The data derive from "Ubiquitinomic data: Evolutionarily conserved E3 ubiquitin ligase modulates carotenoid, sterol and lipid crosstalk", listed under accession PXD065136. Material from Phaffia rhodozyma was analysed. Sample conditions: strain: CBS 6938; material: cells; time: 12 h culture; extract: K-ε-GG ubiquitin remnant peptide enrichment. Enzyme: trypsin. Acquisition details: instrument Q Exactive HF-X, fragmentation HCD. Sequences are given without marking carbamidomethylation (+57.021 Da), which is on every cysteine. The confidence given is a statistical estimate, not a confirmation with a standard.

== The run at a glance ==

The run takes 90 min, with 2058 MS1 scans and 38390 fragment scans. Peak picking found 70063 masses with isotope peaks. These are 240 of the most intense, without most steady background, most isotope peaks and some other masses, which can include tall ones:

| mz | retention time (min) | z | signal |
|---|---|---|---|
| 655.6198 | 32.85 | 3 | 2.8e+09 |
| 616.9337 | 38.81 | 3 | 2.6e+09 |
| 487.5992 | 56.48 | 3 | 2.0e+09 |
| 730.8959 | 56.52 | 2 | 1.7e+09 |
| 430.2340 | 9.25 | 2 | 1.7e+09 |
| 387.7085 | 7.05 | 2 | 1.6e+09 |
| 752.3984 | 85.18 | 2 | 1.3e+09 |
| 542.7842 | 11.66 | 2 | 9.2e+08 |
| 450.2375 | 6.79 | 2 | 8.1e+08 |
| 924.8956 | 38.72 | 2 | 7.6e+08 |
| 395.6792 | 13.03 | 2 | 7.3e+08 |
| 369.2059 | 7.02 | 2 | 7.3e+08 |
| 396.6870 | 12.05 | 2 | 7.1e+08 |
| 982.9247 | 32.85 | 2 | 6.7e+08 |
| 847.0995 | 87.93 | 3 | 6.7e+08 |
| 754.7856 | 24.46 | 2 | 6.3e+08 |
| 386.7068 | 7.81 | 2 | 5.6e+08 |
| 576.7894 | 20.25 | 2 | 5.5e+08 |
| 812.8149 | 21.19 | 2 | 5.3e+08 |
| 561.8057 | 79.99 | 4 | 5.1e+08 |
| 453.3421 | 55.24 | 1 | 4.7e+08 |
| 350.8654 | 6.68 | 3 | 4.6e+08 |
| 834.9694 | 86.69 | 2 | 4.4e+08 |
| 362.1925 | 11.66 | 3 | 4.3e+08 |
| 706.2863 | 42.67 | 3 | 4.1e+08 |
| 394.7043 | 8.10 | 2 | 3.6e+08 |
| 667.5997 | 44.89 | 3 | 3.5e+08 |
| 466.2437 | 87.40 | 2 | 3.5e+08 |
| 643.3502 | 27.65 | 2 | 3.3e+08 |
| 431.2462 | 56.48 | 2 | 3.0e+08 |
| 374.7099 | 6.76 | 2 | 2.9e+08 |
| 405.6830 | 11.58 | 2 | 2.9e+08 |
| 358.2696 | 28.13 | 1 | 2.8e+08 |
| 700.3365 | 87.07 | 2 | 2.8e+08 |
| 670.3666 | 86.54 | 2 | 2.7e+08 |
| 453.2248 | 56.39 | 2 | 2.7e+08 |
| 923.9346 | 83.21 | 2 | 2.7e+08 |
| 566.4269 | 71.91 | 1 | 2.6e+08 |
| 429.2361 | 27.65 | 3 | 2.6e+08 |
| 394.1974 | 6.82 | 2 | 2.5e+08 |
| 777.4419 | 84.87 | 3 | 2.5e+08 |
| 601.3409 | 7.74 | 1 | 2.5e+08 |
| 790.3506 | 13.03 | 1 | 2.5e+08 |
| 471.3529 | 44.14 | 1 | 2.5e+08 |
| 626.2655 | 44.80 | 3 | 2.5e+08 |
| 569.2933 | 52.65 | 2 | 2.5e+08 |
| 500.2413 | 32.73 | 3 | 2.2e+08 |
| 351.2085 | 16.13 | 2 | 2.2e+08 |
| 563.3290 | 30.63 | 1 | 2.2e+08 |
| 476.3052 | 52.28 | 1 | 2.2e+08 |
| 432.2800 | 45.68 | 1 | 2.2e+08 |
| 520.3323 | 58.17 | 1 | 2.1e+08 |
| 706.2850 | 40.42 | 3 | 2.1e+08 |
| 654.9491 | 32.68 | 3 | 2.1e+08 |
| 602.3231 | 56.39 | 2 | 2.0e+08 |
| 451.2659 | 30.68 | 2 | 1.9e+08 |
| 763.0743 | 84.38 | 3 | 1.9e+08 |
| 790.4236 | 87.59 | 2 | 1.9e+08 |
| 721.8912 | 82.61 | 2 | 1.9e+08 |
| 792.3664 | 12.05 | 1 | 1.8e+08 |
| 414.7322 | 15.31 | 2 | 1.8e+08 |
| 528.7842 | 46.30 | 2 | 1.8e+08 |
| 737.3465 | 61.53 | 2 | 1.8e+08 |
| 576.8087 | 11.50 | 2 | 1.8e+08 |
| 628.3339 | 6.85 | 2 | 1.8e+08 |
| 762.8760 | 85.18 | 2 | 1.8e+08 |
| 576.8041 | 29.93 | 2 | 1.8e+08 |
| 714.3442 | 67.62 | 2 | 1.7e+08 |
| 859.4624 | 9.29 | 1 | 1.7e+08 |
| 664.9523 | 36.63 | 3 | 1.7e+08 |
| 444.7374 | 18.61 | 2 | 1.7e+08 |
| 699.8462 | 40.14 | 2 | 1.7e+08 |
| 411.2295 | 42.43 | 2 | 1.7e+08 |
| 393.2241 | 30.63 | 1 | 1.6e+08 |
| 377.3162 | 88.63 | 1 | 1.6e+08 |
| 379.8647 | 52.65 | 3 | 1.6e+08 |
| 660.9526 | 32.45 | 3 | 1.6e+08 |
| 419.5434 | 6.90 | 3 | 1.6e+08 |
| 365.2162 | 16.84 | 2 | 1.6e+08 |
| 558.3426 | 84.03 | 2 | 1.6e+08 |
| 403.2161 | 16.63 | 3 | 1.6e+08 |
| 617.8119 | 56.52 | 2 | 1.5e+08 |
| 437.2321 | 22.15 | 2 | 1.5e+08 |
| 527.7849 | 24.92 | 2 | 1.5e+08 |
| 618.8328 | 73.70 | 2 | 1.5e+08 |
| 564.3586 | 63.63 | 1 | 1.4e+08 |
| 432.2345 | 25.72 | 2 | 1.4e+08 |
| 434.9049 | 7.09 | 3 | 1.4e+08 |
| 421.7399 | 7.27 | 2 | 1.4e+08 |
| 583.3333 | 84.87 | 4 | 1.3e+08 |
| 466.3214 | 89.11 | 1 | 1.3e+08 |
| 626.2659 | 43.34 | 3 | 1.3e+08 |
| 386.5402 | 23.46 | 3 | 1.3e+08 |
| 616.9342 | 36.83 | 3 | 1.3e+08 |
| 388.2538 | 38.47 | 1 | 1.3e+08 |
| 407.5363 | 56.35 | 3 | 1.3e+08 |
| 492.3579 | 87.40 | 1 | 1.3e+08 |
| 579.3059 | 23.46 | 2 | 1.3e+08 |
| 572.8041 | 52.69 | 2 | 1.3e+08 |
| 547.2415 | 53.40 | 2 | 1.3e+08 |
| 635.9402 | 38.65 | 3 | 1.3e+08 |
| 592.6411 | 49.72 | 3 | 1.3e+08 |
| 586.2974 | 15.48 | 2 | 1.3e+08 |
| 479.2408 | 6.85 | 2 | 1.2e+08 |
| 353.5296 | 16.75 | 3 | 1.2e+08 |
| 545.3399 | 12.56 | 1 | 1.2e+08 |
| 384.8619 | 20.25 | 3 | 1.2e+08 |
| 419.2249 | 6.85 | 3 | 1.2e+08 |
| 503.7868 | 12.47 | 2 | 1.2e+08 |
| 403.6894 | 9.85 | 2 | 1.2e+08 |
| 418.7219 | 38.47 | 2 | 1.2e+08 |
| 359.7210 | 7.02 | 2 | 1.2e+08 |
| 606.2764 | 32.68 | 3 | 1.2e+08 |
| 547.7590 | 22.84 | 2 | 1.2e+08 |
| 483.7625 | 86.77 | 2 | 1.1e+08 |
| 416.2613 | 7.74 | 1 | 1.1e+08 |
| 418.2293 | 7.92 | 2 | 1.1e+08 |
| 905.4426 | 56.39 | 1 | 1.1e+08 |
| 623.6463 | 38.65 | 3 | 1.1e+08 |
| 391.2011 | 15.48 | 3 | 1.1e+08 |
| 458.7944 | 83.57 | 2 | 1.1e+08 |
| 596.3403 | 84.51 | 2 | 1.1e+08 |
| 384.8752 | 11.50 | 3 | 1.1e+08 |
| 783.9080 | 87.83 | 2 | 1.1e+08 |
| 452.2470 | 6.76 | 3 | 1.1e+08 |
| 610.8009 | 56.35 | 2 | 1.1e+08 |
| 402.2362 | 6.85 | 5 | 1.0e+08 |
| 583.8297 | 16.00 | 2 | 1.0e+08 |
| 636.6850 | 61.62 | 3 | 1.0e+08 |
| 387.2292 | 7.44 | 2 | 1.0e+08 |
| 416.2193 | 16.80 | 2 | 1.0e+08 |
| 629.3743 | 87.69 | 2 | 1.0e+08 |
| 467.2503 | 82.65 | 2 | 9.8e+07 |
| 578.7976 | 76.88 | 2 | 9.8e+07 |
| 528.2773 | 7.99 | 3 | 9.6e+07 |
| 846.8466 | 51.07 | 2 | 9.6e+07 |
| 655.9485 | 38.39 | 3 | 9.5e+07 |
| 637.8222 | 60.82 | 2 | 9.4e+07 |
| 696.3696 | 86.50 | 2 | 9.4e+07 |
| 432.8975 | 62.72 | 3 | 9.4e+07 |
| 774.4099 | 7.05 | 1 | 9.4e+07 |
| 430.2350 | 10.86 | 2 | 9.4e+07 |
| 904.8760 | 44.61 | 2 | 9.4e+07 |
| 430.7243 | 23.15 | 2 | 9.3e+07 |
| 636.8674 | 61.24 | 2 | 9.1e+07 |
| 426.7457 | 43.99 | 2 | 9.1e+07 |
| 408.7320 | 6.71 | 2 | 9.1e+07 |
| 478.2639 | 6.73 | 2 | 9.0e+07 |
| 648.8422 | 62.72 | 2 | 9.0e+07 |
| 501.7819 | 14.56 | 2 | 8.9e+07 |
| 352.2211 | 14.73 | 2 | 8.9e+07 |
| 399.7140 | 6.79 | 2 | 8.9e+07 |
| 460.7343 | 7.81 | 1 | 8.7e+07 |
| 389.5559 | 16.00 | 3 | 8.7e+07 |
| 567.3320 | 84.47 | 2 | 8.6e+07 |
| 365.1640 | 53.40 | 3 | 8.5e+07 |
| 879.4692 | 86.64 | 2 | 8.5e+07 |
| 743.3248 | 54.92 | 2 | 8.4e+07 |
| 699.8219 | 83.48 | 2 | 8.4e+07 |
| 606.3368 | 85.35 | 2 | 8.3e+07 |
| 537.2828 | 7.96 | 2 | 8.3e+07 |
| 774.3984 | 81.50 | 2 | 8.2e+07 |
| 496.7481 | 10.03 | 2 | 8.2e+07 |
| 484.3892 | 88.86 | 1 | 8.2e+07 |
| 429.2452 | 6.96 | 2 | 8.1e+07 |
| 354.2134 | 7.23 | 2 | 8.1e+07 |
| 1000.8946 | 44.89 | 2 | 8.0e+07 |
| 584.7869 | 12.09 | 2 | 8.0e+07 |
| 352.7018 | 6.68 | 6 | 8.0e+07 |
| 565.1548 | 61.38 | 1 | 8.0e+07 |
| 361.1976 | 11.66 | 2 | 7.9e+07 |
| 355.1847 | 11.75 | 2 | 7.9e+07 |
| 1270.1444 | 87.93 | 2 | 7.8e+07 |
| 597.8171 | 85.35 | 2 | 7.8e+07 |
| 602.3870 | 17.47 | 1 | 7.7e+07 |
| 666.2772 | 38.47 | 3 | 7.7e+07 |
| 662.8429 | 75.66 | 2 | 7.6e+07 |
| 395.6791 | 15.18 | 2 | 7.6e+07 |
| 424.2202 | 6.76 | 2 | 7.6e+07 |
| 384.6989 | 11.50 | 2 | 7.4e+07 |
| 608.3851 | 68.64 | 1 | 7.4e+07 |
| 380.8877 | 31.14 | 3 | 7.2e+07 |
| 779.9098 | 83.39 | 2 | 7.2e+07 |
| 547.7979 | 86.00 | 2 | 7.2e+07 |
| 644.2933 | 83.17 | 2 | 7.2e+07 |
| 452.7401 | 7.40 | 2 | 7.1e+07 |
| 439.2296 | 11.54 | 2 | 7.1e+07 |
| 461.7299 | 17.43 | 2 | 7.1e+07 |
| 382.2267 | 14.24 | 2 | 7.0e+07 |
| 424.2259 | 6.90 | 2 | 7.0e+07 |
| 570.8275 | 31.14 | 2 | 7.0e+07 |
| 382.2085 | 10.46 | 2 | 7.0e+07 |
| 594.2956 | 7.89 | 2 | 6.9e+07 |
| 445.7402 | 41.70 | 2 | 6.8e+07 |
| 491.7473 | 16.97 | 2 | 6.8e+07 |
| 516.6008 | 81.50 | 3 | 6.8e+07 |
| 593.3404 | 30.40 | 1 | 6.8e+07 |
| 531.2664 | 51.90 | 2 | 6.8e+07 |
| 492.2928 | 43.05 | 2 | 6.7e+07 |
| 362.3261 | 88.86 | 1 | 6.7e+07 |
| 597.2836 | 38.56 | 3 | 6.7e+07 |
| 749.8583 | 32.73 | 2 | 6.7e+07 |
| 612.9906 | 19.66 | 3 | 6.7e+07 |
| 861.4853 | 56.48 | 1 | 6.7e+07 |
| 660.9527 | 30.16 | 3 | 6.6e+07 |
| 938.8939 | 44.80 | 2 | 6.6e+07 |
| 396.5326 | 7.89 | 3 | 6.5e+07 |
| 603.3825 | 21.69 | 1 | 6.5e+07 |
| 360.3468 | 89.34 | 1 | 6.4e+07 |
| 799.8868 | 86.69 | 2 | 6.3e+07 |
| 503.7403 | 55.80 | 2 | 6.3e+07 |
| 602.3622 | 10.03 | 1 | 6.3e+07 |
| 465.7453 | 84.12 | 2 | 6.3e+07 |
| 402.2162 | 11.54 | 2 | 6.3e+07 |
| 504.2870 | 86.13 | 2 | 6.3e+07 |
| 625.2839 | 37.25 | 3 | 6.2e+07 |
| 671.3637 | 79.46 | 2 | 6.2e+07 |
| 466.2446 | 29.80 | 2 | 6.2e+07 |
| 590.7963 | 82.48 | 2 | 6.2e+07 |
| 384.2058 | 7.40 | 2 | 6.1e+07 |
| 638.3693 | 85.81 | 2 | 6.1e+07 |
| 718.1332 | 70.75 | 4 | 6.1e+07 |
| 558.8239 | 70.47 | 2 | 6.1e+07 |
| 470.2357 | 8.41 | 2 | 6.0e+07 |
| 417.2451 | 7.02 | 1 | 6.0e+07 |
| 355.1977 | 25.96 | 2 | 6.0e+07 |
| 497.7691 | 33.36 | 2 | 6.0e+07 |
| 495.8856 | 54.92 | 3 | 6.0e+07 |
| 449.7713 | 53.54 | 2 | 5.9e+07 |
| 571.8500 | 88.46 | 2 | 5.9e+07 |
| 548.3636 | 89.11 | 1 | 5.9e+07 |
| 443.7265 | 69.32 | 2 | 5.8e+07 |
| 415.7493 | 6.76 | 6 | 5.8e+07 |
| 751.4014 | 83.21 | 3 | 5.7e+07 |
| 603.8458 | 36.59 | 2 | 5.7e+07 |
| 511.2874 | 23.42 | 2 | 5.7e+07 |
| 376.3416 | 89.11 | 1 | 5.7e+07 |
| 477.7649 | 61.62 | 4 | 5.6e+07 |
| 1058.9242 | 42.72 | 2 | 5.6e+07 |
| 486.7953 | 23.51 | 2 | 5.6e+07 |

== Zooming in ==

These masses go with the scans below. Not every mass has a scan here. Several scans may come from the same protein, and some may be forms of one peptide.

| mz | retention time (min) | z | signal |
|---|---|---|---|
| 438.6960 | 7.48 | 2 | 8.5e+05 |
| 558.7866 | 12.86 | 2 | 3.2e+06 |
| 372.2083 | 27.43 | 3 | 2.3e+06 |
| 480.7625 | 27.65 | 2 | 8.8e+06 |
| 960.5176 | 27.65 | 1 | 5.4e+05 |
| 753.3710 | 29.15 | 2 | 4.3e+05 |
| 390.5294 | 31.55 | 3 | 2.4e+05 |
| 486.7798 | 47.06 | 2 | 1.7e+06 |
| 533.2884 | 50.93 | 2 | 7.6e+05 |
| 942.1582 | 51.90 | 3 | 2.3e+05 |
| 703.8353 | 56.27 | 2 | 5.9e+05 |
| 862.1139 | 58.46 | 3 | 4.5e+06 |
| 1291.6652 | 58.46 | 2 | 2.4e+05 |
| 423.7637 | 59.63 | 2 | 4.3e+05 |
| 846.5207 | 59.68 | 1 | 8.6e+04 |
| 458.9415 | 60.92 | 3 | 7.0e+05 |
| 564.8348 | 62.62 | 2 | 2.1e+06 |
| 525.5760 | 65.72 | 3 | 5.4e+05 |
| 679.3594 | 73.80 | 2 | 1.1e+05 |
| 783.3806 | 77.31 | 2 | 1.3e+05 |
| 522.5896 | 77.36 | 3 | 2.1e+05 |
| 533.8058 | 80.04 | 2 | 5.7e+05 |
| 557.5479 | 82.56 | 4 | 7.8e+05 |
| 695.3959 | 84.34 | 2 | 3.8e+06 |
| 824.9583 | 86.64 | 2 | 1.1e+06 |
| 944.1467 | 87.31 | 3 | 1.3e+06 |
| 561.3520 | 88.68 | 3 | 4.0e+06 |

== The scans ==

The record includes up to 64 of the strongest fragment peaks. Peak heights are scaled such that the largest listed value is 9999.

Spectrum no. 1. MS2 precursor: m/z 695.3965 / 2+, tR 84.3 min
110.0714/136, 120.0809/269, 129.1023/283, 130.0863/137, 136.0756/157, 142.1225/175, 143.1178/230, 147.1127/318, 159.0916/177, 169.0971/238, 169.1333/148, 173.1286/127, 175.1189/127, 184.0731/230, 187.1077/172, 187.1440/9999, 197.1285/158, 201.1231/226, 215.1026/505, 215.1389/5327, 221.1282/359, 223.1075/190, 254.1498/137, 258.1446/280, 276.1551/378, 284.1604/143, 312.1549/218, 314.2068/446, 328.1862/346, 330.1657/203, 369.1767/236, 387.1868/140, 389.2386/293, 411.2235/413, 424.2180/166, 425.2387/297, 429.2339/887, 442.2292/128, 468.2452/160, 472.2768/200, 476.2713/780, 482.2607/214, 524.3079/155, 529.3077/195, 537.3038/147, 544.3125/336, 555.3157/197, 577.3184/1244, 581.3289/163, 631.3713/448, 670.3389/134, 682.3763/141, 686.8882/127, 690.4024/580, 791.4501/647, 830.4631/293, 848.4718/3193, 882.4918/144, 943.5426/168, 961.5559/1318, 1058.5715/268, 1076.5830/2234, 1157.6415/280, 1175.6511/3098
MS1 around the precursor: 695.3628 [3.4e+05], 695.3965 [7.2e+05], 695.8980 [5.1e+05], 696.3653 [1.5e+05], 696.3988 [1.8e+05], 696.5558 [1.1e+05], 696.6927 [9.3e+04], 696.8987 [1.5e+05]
Fragment matches:
y1 +K: 147.1127
y2 +E: 276.1551
y3 +I: 389.2386
y4 +S: 476.2713
y5 +T: 577.3184
y6 +I: 690.4024
y7 +T: 791.4501
y8 +G: 848.4718
y9 +L: 961.5559
y10 +D: 1076.5830
y11 +V: 1175.6511
b2 +TI: 215.1389
b3 +V: 314.2068
b4 +D: 429.2339
y1-H2O: 129.1023
y1-NH3: 130.0863
y2-H2O: 258.1446
y8-H2O: 830.4631
y9-H2O: 943.5426
y9-H2O 2+: 472.2768
y10-H2O: 1058.5715
y11-H2O: 1157.6415
b2-H2O: 197.1285
b4-H2O: 411.2235
b5-H2O: 524.3079
b6-H2O: 581.3289
b7-H2O: 682.3763
a2: 187.1440
prec-NH3 2+: 686.8882
internal SI-CO: 173.1286
internal VD-CO: 187.1077
internal SI: 201.1231
internal VD: 215.1026
internal SIE-H2O: 312.1549
internal IVD: 328.1862
internal SIE: 330.1657
internal DLGT: 387.1868
Interpretation: TIVDLGTITSIEK, 99%

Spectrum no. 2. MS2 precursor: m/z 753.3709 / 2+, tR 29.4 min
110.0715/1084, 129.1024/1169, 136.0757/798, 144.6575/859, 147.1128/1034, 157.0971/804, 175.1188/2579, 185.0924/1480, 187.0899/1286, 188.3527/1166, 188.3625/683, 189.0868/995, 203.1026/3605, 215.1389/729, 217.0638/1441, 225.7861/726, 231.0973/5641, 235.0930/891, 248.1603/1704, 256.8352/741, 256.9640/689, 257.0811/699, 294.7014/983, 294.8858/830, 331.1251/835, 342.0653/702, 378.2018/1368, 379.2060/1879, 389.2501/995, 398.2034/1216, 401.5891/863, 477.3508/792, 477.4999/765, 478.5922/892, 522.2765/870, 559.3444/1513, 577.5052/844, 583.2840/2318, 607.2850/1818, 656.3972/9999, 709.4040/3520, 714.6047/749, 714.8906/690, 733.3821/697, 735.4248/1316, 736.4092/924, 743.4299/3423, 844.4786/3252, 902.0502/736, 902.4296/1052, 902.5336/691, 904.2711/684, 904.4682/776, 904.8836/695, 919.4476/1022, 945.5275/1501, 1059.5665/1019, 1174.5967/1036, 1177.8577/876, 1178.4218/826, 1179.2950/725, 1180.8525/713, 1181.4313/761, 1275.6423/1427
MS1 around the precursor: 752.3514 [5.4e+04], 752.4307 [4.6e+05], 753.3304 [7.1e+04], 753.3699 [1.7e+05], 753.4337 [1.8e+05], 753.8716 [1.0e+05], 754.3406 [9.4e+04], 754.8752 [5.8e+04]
Fragment matches:
y1 +K: 147.1128
y2 +T: 248.1603
y5 +PTI: 559.3444
y6 +P: 656.3972
y7 +S: 743.4299
y8 +T: 844.4786
y9 +T: 945.5275
y10 +N: 1059.5665
y11 +D: 1174.5967
y12 +T: 1275.6423
b2 +TE: 231.0973
y1-H2O: 129.1024
a2: 203.1026
internal TDN: 331.1251
Interpretation: TETDNTTSPPTITK, 99%

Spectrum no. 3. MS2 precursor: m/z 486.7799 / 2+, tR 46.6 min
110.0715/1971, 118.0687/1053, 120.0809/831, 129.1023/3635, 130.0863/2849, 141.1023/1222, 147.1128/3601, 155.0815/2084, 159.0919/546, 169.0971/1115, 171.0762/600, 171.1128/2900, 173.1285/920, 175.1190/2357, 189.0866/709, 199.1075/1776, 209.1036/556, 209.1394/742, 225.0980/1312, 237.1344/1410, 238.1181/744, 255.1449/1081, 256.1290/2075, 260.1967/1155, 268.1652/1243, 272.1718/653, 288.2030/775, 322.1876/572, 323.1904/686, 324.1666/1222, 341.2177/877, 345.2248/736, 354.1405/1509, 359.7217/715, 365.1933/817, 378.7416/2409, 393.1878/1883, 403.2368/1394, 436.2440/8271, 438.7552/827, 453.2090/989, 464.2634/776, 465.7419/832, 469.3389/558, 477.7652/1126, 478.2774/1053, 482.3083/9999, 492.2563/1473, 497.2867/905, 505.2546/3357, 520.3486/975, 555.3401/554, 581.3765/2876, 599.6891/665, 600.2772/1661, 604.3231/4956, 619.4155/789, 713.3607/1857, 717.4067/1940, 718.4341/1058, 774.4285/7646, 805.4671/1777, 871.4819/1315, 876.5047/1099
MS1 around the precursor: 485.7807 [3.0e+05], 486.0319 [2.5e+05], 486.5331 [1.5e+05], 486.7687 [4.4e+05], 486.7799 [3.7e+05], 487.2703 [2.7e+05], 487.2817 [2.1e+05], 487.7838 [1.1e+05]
Fragment matches:
y1 +K: 147.1128
y2 +I: 260.1967
y4 +FL: 520.3486
y5 +V: 619.4155
y6 2+ +H: 378.7416
b3 +TDH: 354.1405
b4 +V: 453.2090
b5 +F: 600.2772
b6 +L: 713.3607
y1-H2O: 129.1023
y1-NH3: 130.0863
a2: 189.0866
internal HVFL: 497.2867
H immonium: 110.0715
F immonium: 120.0809
Interpretation: TDHVFLIK, 99%
Looks chimeric with: TPGLVCGIR (2+, m/z 486.77): y1 175.1190, b2 199.1075, b3 256.1290, y2 288.2030, y3 345.2248, y4 505.2546, y5 604.3231, y6 717.4067, y7 774.4285, y8 871.4819

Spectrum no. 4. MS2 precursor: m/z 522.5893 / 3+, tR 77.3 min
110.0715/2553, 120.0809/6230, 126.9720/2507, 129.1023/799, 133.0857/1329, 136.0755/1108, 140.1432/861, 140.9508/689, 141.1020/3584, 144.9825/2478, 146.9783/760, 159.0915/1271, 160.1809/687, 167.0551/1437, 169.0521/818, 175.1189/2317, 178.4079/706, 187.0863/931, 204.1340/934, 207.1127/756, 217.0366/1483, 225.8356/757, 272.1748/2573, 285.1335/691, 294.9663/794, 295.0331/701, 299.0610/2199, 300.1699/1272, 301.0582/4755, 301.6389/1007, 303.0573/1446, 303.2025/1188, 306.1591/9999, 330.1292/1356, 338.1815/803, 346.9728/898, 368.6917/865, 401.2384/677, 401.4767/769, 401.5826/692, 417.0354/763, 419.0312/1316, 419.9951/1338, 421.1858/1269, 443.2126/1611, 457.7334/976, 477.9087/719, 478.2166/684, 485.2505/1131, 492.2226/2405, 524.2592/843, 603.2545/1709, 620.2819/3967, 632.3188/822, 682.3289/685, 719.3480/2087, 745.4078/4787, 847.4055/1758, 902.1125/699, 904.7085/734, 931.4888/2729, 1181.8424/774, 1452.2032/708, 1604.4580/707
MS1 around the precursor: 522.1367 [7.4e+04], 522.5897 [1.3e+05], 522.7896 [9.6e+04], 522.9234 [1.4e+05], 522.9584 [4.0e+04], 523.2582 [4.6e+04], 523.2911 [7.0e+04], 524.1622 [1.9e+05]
Fragment matches:
y1 +R: 175.1189
y2 +M: 306.1591
y3 +D: 421.1858
y4 +A: 492.2226
y5 +Q: 620.2819
b4: 485.2505
b5 +F: 632.3188
b6 +S: 719.3480
b7 +Q: 847.4055
y5-NH3: 603.2545
y5-H2O 2+: 301.6389
a2: 207.1127
internal SLH: 338.1815
H immonium: 110.0715
F immonium: 120.0809
Interpretation: FSLHFSQVQADMR, 99%

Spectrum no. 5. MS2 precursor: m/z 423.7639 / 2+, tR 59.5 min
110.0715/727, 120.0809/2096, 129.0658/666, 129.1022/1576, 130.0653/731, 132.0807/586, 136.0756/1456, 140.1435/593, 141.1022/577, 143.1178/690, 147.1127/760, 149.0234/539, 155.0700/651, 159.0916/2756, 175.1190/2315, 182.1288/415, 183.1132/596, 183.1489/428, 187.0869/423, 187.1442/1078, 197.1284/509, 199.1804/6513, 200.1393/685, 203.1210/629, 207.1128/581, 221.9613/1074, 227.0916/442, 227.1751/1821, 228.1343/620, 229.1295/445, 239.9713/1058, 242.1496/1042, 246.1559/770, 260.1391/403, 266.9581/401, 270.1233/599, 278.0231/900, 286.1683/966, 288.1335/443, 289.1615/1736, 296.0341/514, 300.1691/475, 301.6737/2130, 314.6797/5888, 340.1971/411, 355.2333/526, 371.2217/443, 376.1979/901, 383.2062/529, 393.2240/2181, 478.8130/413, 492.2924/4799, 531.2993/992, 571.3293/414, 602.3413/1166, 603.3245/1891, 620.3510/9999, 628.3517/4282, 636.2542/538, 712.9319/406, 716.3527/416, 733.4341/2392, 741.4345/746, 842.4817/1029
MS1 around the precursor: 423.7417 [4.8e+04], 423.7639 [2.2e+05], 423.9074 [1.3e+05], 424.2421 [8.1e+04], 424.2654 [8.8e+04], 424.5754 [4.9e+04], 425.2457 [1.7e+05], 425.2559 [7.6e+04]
Fragment matches:
y1 +R: 175.1190
y2 +A: 246.1559
y3 +F: 393.2240
y4 +V: 492.2924
y5 +Q: 620.3510
y6 +L: 733.4341
b2 +IL: 227.1751
b3 +Q: 355.2333
y2-NH3: 229.1295
y3-NH3: 376.1979
y5-NH3: 603.3245
a2: 199.1804
internal QV-CO: 200.1393
internal QV: 228.1343
internal LQ: 242.1496
F immonium: 120.0809
Interpretation: ILQVFAR, 99%

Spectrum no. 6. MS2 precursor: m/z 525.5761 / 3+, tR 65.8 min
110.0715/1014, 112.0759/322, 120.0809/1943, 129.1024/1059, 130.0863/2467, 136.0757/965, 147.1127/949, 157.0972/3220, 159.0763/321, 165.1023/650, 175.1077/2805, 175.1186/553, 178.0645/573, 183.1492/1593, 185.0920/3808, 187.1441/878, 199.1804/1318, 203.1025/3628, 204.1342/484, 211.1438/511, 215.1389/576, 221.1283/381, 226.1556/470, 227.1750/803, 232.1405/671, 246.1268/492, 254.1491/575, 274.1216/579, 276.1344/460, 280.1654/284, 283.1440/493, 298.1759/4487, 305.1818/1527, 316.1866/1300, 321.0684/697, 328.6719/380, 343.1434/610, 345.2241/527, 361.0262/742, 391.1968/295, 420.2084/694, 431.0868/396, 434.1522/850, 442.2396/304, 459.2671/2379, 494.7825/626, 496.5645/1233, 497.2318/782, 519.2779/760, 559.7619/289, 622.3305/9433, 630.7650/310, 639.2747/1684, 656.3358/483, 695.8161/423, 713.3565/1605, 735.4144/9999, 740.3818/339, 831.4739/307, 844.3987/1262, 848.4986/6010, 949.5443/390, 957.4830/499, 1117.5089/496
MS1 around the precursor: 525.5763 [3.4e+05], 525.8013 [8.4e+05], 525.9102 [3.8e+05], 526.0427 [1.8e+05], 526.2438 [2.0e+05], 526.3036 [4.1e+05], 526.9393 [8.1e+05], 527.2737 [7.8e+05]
Fragment matches:
y1 +K: 147.1127
y2 +G: 204.1342
y3 +T: 305.1818
y4 +D: 420.2084
y5 +V: 519.2779
y6 +H: 656.3358
y6 2+: 328.6719
y7 +G: 713.3565
y8 +M: 844.3987
y9 +I: 957.4830
y10 +C: 1117.5089
y11 2+ +C: 639.2747
y12 2+ +I: 695.8161
y13 3+ +P: 496.5645
b2 +SP: 185.0920
b3 +I: 298.1759
y1-H2O: 129.1024
y1-NH3: 130.0863
y11-NH3 2+: 630.7650
b3-H2O: 280.1654
a2: 157.0972
internal ICC: 434.1522
H immonium: 110.0715
Interpretation: SPICCIMGHVDTGK, 99%
Looks chimeric with: TTILYNLGR (2+, m/z 525.80): y1 175.1186, b2 203.1025, y2 232.1405, b3 316.1866, y3 345.2241, y4 459.2671, y5 622.3305, y6 735.4144, y7 848.4986, y8 949.5443

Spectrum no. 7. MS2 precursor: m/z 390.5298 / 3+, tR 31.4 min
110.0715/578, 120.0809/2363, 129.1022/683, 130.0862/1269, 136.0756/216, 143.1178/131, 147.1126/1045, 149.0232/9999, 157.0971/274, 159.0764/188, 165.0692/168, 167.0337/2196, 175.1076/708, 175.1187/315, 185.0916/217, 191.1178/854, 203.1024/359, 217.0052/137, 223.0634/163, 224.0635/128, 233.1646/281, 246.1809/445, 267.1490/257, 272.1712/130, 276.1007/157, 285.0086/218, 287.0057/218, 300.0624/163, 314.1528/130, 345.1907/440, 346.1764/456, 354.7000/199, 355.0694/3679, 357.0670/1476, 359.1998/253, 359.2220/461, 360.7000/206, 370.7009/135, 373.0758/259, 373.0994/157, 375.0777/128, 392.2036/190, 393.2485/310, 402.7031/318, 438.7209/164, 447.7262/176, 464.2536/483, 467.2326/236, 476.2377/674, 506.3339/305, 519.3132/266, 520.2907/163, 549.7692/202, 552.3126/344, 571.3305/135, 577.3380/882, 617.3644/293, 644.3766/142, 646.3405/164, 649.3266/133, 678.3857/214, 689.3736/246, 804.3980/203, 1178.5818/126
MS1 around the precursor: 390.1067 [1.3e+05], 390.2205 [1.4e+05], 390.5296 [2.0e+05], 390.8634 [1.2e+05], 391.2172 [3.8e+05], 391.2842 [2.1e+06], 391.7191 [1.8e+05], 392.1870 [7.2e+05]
Fragment matches:
y1 +K: 147.1126
y3 +K[GG]Y: 552.3126
y4 +H: 689.3736
y4 2+: 345.1907
y5 +D: 804.3980
y5 2+: 402.7031
y6 2+ +F: 476.2377
y7 2+ +F: 549.7692
y1-H2O: 129.1022
y1-NH3: 130.0862
y6-H2O 2+: 467.2326
a2: 191.1178
H immonium: 110.0715
F immonium: 120.0809
Y immonium: 136.0756
Interpretation: AFFDHK[GG]YK, 99%

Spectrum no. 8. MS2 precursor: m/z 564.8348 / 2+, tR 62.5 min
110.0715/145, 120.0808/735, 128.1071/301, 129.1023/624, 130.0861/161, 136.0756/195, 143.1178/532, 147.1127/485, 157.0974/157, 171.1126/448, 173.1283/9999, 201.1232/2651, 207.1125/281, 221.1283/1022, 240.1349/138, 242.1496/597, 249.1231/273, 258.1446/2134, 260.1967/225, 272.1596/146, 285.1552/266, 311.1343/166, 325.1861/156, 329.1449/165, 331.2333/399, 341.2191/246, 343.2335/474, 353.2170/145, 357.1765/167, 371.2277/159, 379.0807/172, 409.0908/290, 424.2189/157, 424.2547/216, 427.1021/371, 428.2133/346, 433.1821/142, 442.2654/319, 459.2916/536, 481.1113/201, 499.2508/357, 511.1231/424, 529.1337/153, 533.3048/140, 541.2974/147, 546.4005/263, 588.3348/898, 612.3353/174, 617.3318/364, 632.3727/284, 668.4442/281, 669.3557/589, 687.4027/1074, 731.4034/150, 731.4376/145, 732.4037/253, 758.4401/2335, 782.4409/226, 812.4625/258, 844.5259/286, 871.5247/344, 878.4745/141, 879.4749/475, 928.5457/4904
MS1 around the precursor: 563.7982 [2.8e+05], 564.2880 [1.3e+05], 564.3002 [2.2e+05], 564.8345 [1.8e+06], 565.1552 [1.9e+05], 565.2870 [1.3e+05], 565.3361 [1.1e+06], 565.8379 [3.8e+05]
Fragment matches:
y1 +K: 147.1127
y2 +I: 260.1967
y3 +A: 331.2333
y4 +Q: 459.2916
y5 +E: 588.3348
y6 +V: 687.4027
y7 +A: 758.4401
y8 +L: 871.5247
y9 +G: 928.5457
b2 +TV: 201.1232
b3 +G: 258.1446
b4 +L: 371.2277
b5 +A: 442.2654
y1-H2O: 129.1023
y1-NH3: 130.0861
b3-H2O: 240.1349
b4-H2O: 353.2170
b5-H2O: 424.2547
a2: 173.1283
a4: 343.2335
internal GL-CO: 143.1178
internal VG: 157.0974
internal GL: 171.1126
internal GLA: 242.1496
internal EQA-H2O: 311.1343
internal EQA: 329.1449
internal VGLA: 341.2191
internal VEQ: 357.1765
internal AVEQ: 428.2133
Interpretation: TVGLAVEQAIK, 99%

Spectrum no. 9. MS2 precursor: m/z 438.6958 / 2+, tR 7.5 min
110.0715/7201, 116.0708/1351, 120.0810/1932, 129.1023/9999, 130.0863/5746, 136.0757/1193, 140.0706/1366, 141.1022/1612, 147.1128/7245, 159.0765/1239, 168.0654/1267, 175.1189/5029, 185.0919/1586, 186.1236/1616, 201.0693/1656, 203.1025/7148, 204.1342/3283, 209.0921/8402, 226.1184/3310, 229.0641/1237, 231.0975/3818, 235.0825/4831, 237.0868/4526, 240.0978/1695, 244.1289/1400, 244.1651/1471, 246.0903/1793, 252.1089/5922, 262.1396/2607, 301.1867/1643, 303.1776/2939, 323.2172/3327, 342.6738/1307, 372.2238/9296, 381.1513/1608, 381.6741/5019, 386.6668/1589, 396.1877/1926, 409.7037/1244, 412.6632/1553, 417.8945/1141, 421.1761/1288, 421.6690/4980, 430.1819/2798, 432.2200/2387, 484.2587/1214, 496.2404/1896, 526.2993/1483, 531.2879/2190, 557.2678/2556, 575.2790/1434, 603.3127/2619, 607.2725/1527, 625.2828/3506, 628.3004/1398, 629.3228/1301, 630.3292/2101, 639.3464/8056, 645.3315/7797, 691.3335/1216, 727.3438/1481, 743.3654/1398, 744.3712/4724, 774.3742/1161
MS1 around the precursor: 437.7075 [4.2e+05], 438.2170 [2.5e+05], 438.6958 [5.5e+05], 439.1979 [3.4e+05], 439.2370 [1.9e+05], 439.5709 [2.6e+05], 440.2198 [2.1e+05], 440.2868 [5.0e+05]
Fragment matches:
y1 +K: 147.1128
y2 +D: 262.1396
y4 +SF: 496.2404
y5 +E: 625.2828
y6 2+ +H: 381.6741
b2 +NH: 252.1089
b3 +E: 381.1513
y1-H2O: 129.1023
y1-NH3: 130.0863
y2-H2O: 244.1289
y5-H2O: 607.2725
b2-NH3: 235.0825
prec-NH3 2+: 430.1819
H immonium: 110.0715
F immonium: 120.0810
Interpretation: NHESFDK, 99%

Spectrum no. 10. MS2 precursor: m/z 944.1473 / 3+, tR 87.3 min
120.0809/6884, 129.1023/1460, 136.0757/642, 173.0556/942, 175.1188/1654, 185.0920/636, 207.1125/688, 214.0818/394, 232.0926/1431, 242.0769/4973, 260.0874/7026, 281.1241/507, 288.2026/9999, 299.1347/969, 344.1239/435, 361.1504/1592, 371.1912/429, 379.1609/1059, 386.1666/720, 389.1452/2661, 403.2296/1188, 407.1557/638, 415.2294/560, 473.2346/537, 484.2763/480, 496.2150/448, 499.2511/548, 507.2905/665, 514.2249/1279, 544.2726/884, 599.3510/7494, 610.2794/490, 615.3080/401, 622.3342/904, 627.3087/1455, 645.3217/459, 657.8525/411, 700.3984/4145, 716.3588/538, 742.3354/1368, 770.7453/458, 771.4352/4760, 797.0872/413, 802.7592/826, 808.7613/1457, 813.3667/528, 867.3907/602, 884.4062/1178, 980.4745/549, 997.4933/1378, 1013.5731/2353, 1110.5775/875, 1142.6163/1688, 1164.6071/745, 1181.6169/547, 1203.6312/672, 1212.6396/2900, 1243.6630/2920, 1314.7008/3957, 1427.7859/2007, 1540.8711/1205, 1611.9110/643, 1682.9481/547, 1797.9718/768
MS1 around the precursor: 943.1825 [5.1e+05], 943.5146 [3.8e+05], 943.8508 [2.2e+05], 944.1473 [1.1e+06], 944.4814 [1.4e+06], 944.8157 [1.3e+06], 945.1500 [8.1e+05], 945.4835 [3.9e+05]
Fragment matches:
y1 +R: 175.1188
y2 +I: 288.2026
y3 +D: 403.2296
y5 +PV: 599.3510
y6 +T: 700.3984
y7 +A: 771.4352
y8 +K[GG]: 1013.5731
y8 2+: 507.2905
y9 +E: 1142.6163
y10 +T: 1243.6630
y10 2+: 622.3342
y11 +A: 1314.7008
y11 2+: 657.8525
y12 +L: 1427.7859
y13 +L: 1540.8711
y14 +A: 1611.9110
y15 +A: 1682.9481
y16 +D: 1797.9718
y22 2+: 1212.6396
b2 +DG: 173.0556
b3 +S: 260.0874
b4 +F: 407.1557
y22-H2O 2+: 1203.6312
b3-H2O: 242.0769
b4-H2O: 389.1452
a3: 232.0926
a4: 379.1609
internal PS: 185.0920
internal PSN-H2O: 281.1241
internal PSN: 299.1347
internal IDAA: 371.1912
internal PSNS: 386.1666
internal K[GG]AT: 415.2294
internal TEK[GG]: 473.2346
internal PSNSQ: 514.2249
internal ATEK[GG]: 544.2726
internal PSNSQI: 627.3087
F immonium: 120.0809
Interpretation: DGSFPSNSQIDAALLATEK[GG]ATPVDIR, 99%

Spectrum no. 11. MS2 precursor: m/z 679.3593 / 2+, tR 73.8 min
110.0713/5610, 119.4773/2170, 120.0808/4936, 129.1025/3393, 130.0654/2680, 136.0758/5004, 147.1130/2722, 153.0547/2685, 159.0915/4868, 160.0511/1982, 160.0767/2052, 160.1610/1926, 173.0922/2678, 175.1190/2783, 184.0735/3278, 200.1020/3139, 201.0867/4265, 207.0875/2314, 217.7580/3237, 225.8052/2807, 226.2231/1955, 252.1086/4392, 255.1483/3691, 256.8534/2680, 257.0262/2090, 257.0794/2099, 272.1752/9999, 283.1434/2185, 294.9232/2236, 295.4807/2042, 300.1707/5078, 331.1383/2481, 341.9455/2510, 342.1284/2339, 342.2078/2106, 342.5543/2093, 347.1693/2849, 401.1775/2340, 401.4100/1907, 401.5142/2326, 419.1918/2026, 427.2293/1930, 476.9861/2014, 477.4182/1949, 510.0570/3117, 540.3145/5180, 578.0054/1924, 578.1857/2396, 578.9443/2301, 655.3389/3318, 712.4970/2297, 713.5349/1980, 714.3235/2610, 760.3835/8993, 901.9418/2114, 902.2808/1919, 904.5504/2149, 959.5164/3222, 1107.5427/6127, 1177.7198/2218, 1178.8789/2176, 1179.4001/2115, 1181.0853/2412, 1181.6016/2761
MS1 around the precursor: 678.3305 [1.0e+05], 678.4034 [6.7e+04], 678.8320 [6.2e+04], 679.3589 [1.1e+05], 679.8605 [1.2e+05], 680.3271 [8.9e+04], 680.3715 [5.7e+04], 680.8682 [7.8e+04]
Fragment matches: none
Interpretation: unidentified

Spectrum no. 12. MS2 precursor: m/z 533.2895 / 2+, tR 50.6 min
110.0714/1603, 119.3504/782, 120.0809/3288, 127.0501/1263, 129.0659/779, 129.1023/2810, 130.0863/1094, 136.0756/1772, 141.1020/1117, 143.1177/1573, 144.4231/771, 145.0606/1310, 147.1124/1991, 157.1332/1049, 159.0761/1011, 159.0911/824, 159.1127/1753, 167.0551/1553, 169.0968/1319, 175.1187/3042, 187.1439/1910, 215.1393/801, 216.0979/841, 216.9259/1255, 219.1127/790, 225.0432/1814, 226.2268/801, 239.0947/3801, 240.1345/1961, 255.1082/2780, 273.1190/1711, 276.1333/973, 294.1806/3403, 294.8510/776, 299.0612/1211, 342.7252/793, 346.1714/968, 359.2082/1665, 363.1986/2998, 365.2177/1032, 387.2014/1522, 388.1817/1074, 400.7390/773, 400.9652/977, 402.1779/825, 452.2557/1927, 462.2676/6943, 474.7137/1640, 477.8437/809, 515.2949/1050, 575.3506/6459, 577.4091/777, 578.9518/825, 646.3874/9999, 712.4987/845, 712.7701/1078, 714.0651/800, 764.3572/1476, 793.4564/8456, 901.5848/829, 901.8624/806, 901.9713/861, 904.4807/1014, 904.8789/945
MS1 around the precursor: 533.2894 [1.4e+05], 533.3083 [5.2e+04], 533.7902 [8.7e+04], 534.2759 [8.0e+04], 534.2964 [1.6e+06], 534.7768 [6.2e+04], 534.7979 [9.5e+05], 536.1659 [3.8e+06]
Fragment matches:
y1 +R: 175.1187
y3 +TS: 363.1986
y4 +V: 462.2676
y5 +I: 575.3506
y6 +A: 646.3874
y7 +F: 793.4564
b2 +GS: 145.0606
b3 +Q: 273.1190
y3-NH3: 346.1714
y8-NH3: 904.4807
y8-H2O 2+: 452.2557
b2-H2O: 127.0501
b3-H2O: 255.1082
b4-H2O: 402.1779
internal SQ: 216.0979
internal FA: 219.1127
internal QF: 276.1333
F immonium: 120.0809
Interpretation: GSQFAIVTSR, 99%

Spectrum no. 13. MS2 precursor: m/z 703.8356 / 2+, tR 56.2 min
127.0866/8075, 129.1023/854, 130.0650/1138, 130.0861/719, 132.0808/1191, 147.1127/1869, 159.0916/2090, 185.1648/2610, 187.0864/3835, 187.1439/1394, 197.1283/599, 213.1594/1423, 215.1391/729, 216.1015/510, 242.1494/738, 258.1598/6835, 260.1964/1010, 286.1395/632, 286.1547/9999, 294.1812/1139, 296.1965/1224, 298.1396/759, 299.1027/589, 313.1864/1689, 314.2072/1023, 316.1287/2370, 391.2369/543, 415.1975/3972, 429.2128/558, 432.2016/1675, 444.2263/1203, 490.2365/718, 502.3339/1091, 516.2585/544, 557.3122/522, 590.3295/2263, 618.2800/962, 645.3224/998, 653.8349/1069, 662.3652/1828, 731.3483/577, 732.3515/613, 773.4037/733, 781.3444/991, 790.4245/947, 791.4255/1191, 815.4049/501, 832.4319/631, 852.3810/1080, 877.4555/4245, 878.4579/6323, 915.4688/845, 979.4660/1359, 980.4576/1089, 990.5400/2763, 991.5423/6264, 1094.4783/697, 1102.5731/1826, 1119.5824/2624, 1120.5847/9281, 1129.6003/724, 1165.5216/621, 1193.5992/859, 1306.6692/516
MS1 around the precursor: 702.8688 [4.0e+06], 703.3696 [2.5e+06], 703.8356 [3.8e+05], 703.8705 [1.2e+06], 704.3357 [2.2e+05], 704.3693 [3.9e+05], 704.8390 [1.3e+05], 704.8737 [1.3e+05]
Fragment matches:
y3 +PCR: 432.2016
y4 +W: 618.2800
y5 +Y: 781.3444
y6 +A: 852.3810
y8 +NQ: 1094.4783
y9 +A: 1165.5216
b3 +AAV: 242.1494
b4 +A: 313.1864
W immonium: 159.0916
Interpretation: AAVANQAYWPCR, 90%
Looks chimeric with: IVTIM[Oxidation]QNPAQFK (2+, m/z 703.38): y1 147.1127, b2 213.1594, y2 294.1812, b3 314.2072, y5 590.3295, y7 832.4319, y8 979.4660, y10 1193.5992

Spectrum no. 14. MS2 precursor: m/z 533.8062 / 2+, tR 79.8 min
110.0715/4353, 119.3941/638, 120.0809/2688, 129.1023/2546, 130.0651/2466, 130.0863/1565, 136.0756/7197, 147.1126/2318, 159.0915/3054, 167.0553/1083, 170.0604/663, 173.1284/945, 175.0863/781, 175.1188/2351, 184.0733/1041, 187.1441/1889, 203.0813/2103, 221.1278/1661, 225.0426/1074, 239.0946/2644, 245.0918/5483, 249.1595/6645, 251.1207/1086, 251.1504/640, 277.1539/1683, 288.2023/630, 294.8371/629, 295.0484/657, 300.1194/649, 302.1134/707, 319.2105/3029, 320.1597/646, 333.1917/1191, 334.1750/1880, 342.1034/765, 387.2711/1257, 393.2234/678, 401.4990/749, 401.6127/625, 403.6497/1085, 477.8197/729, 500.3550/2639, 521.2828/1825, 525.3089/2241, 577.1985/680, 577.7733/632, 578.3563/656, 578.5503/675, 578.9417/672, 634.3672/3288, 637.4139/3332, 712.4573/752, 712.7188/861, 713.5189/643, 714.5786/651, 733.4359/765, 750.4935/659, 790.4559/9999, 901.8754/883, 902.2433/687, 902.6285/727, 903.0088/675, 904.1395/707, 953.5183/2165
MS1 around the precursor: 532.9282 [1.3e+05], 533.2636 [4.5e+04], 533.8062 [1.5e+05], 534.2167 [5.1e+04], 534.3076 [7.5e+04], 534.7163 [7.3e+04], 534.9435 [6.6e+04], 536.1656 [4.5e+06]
Fragment matches:
y1 +R: 175.1188
y3 +AF: 393.2234
y4 +Q: 521.2828
y5 +I: 634.3672
y6 +V: 733.4359
y7 +G: 790.4559
y8 +Y: 953.5183
b2 +LY: 277.1539
b3 +G: 334.1750
a2: 249.1595
internal YGV: 320.1597
F immonium: 120.0809
Y immonium: 136.0756
Interpretation: LYGVIQAFR, 99%

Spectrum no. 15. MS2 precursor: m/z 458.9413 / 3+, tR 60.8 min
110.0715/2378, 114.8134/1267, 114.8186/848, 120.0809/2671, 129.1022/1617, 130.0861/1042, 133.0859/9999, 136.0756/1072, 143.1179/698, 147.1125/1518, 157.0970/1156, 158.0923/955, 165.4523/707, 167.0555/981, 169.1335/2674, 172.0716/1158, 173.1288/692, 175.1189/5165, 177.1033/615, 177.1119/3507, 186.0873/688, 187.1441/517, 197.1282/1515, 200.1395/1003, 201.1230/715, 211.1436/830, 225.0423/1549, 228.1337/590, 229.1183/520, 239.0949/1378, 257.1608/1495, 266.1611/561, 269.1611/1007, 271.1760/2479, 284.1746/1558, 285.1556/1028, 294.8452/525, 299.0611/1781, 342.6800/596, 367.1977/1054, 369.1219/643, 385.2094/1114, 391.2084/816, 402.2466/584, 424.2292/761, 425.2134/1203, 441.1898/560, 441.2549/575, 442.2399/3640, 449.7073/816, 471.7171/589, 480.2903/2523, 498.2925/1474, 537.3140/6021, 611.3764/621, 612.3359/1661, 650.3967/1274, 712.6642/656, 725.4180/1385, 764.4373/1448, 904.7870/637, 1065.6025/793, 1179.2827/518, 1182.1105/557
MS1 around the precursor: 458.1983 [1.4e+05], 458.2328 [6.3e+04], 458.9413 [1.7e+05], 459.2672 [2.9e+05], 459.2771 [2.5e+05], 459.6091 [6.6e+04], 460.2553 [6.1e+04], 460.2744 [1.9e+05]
Fragment matches:
y1 +K: 147.1125
y2 +H: 284.1746
y4 +PV: 480.2903
y5 +G: 537.3140
y5 2+: 269.1611
y6 +I: 650.3967
y7 +N: 764.4373
y10 +STI: 1065.6025
b2 +IP: 211.1436
b5 +VST: 498.2925
b6 +I: 611.3764
b7 +N: 725.4180
y1-H2O: 129.1022
y1-NH3: 130.0861
y2-H2O: 266.1611
internal NIG: 285.1556
internal PVST: 385.2094
internal GPVH: 391.2084
internal PVSTIN: 612.3359
H immonium: 110.0715
Interpretation: IPVSTINIGPVHK, 99%

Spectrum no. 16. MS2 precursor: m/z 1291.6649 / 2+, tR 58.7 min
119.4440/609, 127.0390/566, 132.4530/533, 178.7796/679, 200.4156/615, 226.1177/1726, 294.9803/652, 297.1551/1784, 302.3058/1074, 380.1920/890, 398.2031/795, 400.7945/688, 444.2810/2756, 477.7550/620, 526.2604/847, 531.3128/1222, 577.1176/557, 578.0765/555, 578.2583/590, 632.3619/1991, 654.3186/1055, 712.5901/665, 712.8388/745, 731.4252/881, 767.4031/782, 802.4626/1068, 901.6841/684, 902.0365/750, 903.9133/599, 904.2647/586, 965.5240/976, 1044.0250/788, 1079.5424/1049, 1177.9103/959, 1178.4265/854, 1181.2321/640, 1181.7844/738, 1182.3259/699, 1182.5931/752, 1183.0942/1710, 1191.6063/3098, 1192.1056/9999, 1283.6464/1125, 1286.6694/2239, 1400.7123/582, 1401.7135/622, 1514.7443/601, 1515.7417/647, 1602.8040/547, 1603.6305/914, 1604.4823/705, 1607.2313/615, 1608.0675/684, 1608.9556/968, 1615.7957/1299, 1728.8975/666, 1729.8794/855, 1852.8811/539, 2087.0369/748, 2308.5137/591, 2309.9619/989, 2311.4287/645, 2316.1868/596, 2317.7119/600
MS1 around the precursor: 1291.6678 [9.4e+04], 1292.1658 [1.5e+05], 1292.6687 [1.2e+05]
Fragment matches:
y4: 444.2810
y5 +S: 531.3128
y6 +T: 632.3619
y7 +V: 731.4252
y8 +A: 802.4626
y9 +Y: 965.5240
y12 +PSH: 1286.6694
y13 +N: 1400.7123
y14 +N: 1514.7443
y15 +T: 1615.7957
y16 +I: 1728.8975
y22 2+: 1191.6063
b11: 1182.5931
y22-NH3 2+: 1183.0942
internal PQA: 297.1551
internal PQAT: 398.2031
internal PQATQ: 526.2604
internal PQATQQ: 654.3186
y13 isotope: 1401.7135
y14 isotope: 1515.7417
Interpretation: TVPQATQQITNNPSHYAVTSPTVK, 99%

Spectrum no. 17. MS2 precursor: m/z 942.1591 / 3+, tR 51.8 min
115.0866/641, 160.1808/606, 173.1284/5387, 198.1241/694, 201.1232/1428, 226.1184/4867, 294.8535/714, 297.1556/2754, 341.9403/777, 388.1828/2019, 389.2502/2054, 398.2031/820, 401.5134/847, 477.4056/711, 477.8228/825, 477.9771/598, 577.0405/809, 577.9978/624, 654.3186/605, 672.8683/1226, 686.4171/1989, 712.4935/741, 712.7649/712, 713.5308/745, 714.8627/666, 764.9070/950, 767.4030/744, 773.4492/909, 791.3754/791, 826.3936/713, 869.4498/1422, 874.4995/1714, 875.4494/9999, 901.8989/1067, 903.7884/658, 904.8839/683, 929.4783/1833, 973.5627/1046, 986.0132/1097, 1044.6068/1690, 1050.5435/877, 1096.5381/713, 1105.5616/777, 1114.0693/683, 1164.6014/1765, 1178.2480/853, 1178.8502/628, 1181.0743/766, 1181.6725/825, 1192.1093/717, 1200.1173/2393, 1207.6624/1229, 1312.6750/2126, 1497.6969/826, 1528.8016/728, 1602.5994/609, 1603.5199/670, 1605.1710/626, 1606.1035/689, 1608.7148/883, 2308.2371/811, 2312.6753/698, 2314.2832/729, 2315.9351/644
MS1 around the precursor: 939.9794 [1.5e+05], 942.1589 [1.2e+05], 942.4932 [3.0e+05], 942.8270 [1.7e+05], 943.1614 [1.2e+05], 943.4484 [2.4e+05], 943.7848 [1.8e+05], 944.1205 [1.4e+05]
Against scan 16, this peptide measures about 242.14 Da heavier. Shifted by that mass: scan 16's y4 to 686.4171 (y5 here), y5 to 773.4492 (y6 here), y6 to 874.4995 (y7 here), y7 to 973.5627 (y8 here), y8 to 1044.6068 (y9 here).
Fragment matches:
y2 +K[GG]K: 389.2502
y5 +PTV: 686.4171
y6 +S: 773.4492
y7 +T: 874.4995
y8 +V: 973.5627
y9 +A: 1044.6068
y10 +Y: 1207.6624
y11 2+ +H: 672.8683
y13 +PS: 1528.8016
y13 2+: 764.9070
y16 2+ +TNN: 929.4783
y17 2+ +I: 986.0132
y19 2+ +QQ: 1114.0693
y20 2+ +T: 1164.6014
y21 2+ +A: 1200.1173
y23 2+ +PQ: 1312.6750
y23 3+: 875.4494
b2 +TV: 201.1232
y19-NH3 2+: 1105.5616
b10-H2O: 1050.5435
a2: 173.1284
internal PQA: 297.1556
internal PQAT: 398.2031
internal PQATQQ: 654.3186
Interpretation: TVPQATQQITNNPSHYAVTSPTVK[GG]K, 70%; TVPQATQQITNNPSHYAVTSPTVKK[GG], 30%

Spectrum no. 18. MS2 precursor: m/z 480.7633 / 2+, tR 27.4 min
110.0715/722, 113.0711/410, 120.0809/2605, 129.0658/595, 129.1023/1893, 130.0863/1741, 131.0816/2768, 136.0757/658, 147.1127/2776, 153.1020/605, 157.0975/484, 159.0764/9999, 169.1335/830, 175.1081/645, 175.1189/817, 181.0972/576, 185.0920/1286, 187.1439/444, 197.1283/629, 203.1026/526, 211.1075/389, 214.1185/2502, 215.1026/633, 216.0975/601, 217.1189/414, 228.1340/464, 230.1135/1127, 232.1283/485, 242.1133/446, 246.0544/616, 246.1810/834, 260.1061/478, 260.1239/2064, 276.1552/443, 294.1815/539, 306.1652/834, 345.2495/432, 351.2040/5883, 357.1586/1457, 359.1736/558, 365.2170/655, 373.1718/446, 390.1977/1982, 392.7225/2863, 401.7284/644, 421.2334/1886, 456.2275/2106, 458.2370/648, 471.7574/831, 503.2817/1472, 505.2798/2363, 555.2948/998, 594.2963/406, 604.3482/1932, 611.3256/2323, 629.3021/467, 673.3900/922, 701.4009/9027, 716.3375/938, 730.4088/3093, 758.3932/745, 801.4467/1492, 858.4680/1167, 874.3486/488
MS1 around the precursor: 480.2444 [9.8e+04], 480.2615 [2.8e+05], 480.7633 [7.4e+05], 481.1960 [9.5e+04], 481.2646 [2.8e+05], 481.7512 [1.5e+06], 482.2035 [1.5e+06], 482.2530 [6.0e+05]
Fragment matches:
y1 +K: 147.1127
y2 +V: 246.1810
y3 +V: 345.2495
y4 +C: 505.2798
y5 +V: 604.3482
y6 +P: 701.4009
y6 2+: 351.2040
y7 2+ +T: 401.7284
b2 +TG: 159.0764
b3 +T: 260.1239
y1-H2O: 129.1023
y1-NH3: 130.0863
y7-H2O 2+: 392.7225
y8-H2O 2+: 421.2334
b3-H2O: 242.1133
a2: 131.0816
a3: 232.1283
prec-H2O 2+: 471.7574
internal PV-CO: 169.1335
internal PV: 197.1283
internal VC: 260.1061
internal PVC: 357.1586
internal VCV: 359.1736
internal PVCV: 456.2275
internal PVCVV: 555.2948
Interpretation: TGTPVCVVK, 99%

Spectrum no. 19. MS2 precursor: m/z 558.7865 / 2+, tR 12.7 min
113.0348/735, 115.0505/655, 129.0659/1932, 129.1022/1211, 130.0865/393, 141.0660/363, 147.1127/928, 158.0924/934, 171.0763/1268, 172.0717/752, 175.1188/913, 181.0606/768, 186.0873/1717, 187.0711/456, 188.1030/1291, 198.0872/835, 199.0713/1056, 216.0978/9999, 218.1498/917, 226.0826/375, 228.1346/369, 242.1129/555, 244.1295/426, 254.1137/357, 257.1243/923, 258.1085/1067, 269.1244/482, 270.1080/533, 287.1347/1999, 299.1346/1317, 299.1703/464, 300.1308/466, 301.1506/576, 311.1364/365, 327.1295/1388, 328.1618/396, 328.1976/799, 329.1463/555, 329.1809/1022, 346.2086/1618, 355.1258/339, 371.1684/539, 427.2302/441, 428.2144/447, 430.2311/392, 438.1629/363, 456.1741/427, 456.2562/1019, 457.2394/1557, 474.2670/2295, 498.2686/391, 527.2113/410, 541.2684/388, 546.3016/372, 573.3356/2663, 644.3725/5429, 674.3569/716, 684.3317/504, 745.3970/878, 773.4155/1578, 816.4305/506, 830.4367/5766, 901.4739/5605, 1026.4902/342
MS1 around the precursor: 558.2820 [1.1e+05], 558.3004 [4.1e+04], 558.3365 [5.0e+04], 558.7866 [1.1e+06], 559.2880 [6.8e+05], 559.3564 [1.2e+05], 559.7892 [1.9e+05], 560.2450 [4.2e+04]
Fragment matches:
y1 +K: 147.1127
y2 +A: 218.1498
y3 +Q: 346.2086
y4 +Q: 474.2670
y5 +V: 573.3356
y6 +A: 644.3725
y7 +E: 773.4155
y8 +G: 830.4367
y9 +A: 901.4739
b2 +TN: 216.0978
b3 +A: 287.1347
y1-H2O: 129.1022
y1-NH3: 130.0865
y3-H2O: 328.1976
y3-NH3: 329.1809
y4-H2O: 456.2562
y4-NH3: 457.2394
b2-H2O: 198.0872
b2-NH3: 199.0713
b3-H2O: 269.1244
b3-NH3: 270.1080
b4-NH3: 327.1295
b5-NH3: 456.1741
b6-NH3: 527.2113
a2: 188.1030
internal AG: 129.0659
internal NA-CO: 158.0924
internal NA: 186.0873
internal GE: 187.0711
internal VQ: 228.1346
internal QQ: 257.1243
internal AGE: 258.1085
internal AVQ: 299.1703
internal QQA: 328.1618
internal AGEA: 329.1463
internal AVQQ: 427.2302
internal EAVQ: 428.2144
Interpretation: TNAGEAVQQAK, 98%

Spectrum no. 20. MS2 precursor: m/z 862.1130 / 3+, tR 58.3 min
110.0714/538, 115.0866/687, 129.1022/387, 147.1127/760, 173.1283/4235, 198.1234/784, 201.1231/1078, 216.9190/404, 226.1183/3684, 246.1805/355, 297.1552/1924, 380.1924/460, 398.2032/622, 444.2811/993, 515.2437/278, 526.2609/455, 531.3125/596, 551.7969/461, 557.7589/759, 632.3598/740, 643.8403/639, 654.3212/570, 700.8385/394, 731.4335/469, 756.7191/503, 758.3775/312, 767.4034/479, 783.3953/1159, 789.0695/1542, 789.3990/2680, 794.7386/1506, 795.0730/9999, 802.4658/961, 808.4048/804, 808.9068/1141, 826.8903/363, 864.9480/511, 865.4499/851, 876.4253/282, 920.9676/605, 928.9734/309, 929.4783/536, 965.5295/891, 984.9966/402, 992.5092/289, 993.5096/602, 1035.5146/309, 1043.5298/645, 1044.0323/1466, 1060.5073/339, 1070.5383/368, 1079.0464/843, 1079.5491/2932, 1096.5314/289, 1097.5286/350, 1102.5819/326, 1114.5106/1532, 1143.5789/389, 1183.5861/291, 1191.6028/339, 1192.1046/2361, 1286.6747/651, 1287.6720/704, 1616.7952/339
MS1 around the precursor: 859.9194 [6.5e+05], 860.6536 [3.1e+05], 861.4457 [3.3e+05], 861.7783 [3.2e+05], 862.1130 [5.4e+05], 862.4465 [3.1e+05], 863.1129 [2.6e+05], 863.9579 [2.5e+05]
Fragment matches:
y1 +K: 147.1127
y2 +V: 246.1805
y4 +PT: 444.2811
y5 +S: 531.3125
y6 +T: 632.3598
y7 +V: 731.4335
y8 +A: 802.4658
y9 +Y: 965.5295
y10 +H: 1102.5819
y10 2+: 551.7969
y12 +PS: 1286.6747
y12 2+: 643.8403
y15 2+ +TNN: 808.4048
y16 2+ +I: 864.9480
y17 2+ +Q: 928.9734
y19 2+ +TQ: 1043.5298
y20 2+ +A: 1079.0464
y22 2+ +PQ: 1191.6028
y22 3+: 794.7386
b2 +TV: 201.1231
y1-H2O: 129.1022
y20-NH3 2+: 1070.5383
a2: 173.1283
internal PQA: 297.1552
internal PQAT: 398.2032
internal PQATQ: 526.2609
internal PQATQQ: 654.3212
H immonium: 110.0714
y22 3+ isotope: 795.0730
y15 2+ isotope: 808.9068
y16 2+ isotope: 865.4499
y17 2+ isotope: 929.4783
y19 2+ isotope: 1044.0323
y20 2+ isotope: 1079.5491
y22 2+ isotope: 1192.1046
y12 isotope: 1287.6720
Interpretation: TVPQATQQITNNPSHYAVTSPTVK at M+2, 60%; TVPQATQQITN[Deamidated]NPSHYAVTSPTVK at M+1, 20%; TVPQATQQITNN[Deamidated]PSHYAVTSPTVK at M+1, 5%

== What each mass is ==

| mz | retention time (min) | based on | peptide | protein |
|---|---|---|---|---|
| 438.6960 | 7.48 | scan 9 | NHESFDK | Eukaryotic translation initiation factor 5B (A0A0F7SKR4) |
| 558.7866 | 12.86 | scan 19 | TNAGEAVQQAK | Uncharacterized protein (A0A0F7SSD1) |
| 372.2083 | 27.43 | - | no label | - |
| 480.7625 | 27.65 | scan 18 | TGTPVCVVK | Eukaryotic translation initiation factor 5B (A0A0F7SKR4) |
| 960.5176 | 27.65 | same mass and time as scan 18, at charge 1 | TGTPVCVVK | Eukaryotic translation initiation factor 5B (A0A0F7SKR4) |
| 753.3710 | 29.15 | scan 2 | TETDNTTSPPTITK | Eukaryotic translation initiation factor 5B (A0A0F7SKR4) |
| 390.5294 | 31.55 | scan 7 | AFFDHK[GG]YK | Uncharacterized protein (A0A0F7SSD1) |
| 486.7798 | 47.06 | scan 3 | TDHVFLIK | Uncharacterized protein (A0A0F7SSD1) |
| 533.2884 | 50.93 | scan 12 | GSQFAIVTSR | Uncharacterized protein (A0A0F7SSD1) |
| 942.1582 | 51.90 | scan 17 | TVPQATQQITNNPSHYAVTSPTVK[GG]K (site uncertain) | Uncharacterized protein (A0A0F7SSD1) |
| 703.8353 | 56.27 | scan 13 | AAVANQAYWPCR | Eukaryotic translation initiation factor 5B (A0A0F7SKR4) |
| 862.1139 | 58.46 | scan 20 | TVPQATQQITNNPSHYAVTSPTVK at M+2 (uncertain) | Uncharacterized protein (A0A0F7SSD1) |
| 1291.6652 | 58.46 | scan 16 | TVPQATQQITNNPSHYAVTSPTVK | Uncharacterized protein (A0A0F7SSD1) |
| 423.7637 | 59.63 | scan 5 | ILQVFAR | Eukaryotic translation initiation factor 5B (A0A0F7SKR4) |
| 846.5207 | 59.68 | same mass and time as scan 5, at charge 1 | ILQVFAR | Eukaryotic translation initiation factor 5B (A0A0F7SKR4) |
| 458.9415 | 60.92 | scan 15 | IPVSTINIGPVHK | Eukaryotic translation initiation factor 5B (A0A0F7SKR4) |
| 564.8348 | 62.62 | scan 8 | TVGLAVEQAIK | Uncharacterized protein (A0A0F7SSD1) |
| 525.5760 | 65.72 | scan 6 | SPICCIMGHVDTGK | Eukaryotic translation initiation factor 5B (A0A0F7SKR4) |
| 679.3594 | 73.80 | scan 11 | no label | - |
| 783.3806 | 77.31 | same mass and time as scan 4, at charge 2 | FSLHFSQVQADMR | Uncharacterized protein (A0A0F7SSD1) |
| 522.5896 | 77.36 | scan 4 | FSLHFSQVQADMR | Uncharacterized protein (A0A0F7SSD1) |
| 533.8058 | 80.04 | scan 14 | LYGVIQAFR | Uncharacterized protein (A0A0F7SSD1) |
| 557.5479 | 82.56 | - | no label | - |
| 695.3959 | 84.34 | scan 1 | TIVDLGTITSIEK | Eukaryotic translation initiation factor 5B (A0A0F7SKR4) |
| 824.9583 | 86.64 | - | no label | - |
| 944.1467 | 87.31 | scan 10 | DGSFPSNSQIDAALLATEK[GG]ATPVDIR | Uncharacterized protein (A0A0F7SSD1) |
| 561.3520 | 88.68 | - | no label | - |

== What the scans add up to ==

- Scans 1, 2, 5, 6, 9, 13, 15 and 18: 8 peptides of Eukaryotic translation initiation factor 5B (A0A0F7SKR4, Phaffia rhodozyma). These scans cover residues 557-570, 929-941, 1008-1019, 1022-1028 and 1045-1087 of its 1160 residues.
- Scans 3, 4, 7, 8, 10, 12, 14, 16, 17, 19 and 20: 10 peptides of Uncharacterized protein (A0A0F7SSD1, Phaffia rhodozyma). These scans cover residues 2-26, 38-72, 250-260, 508-515, 640-652, 695-702, 738-748 and 806-815 of its 946 residues.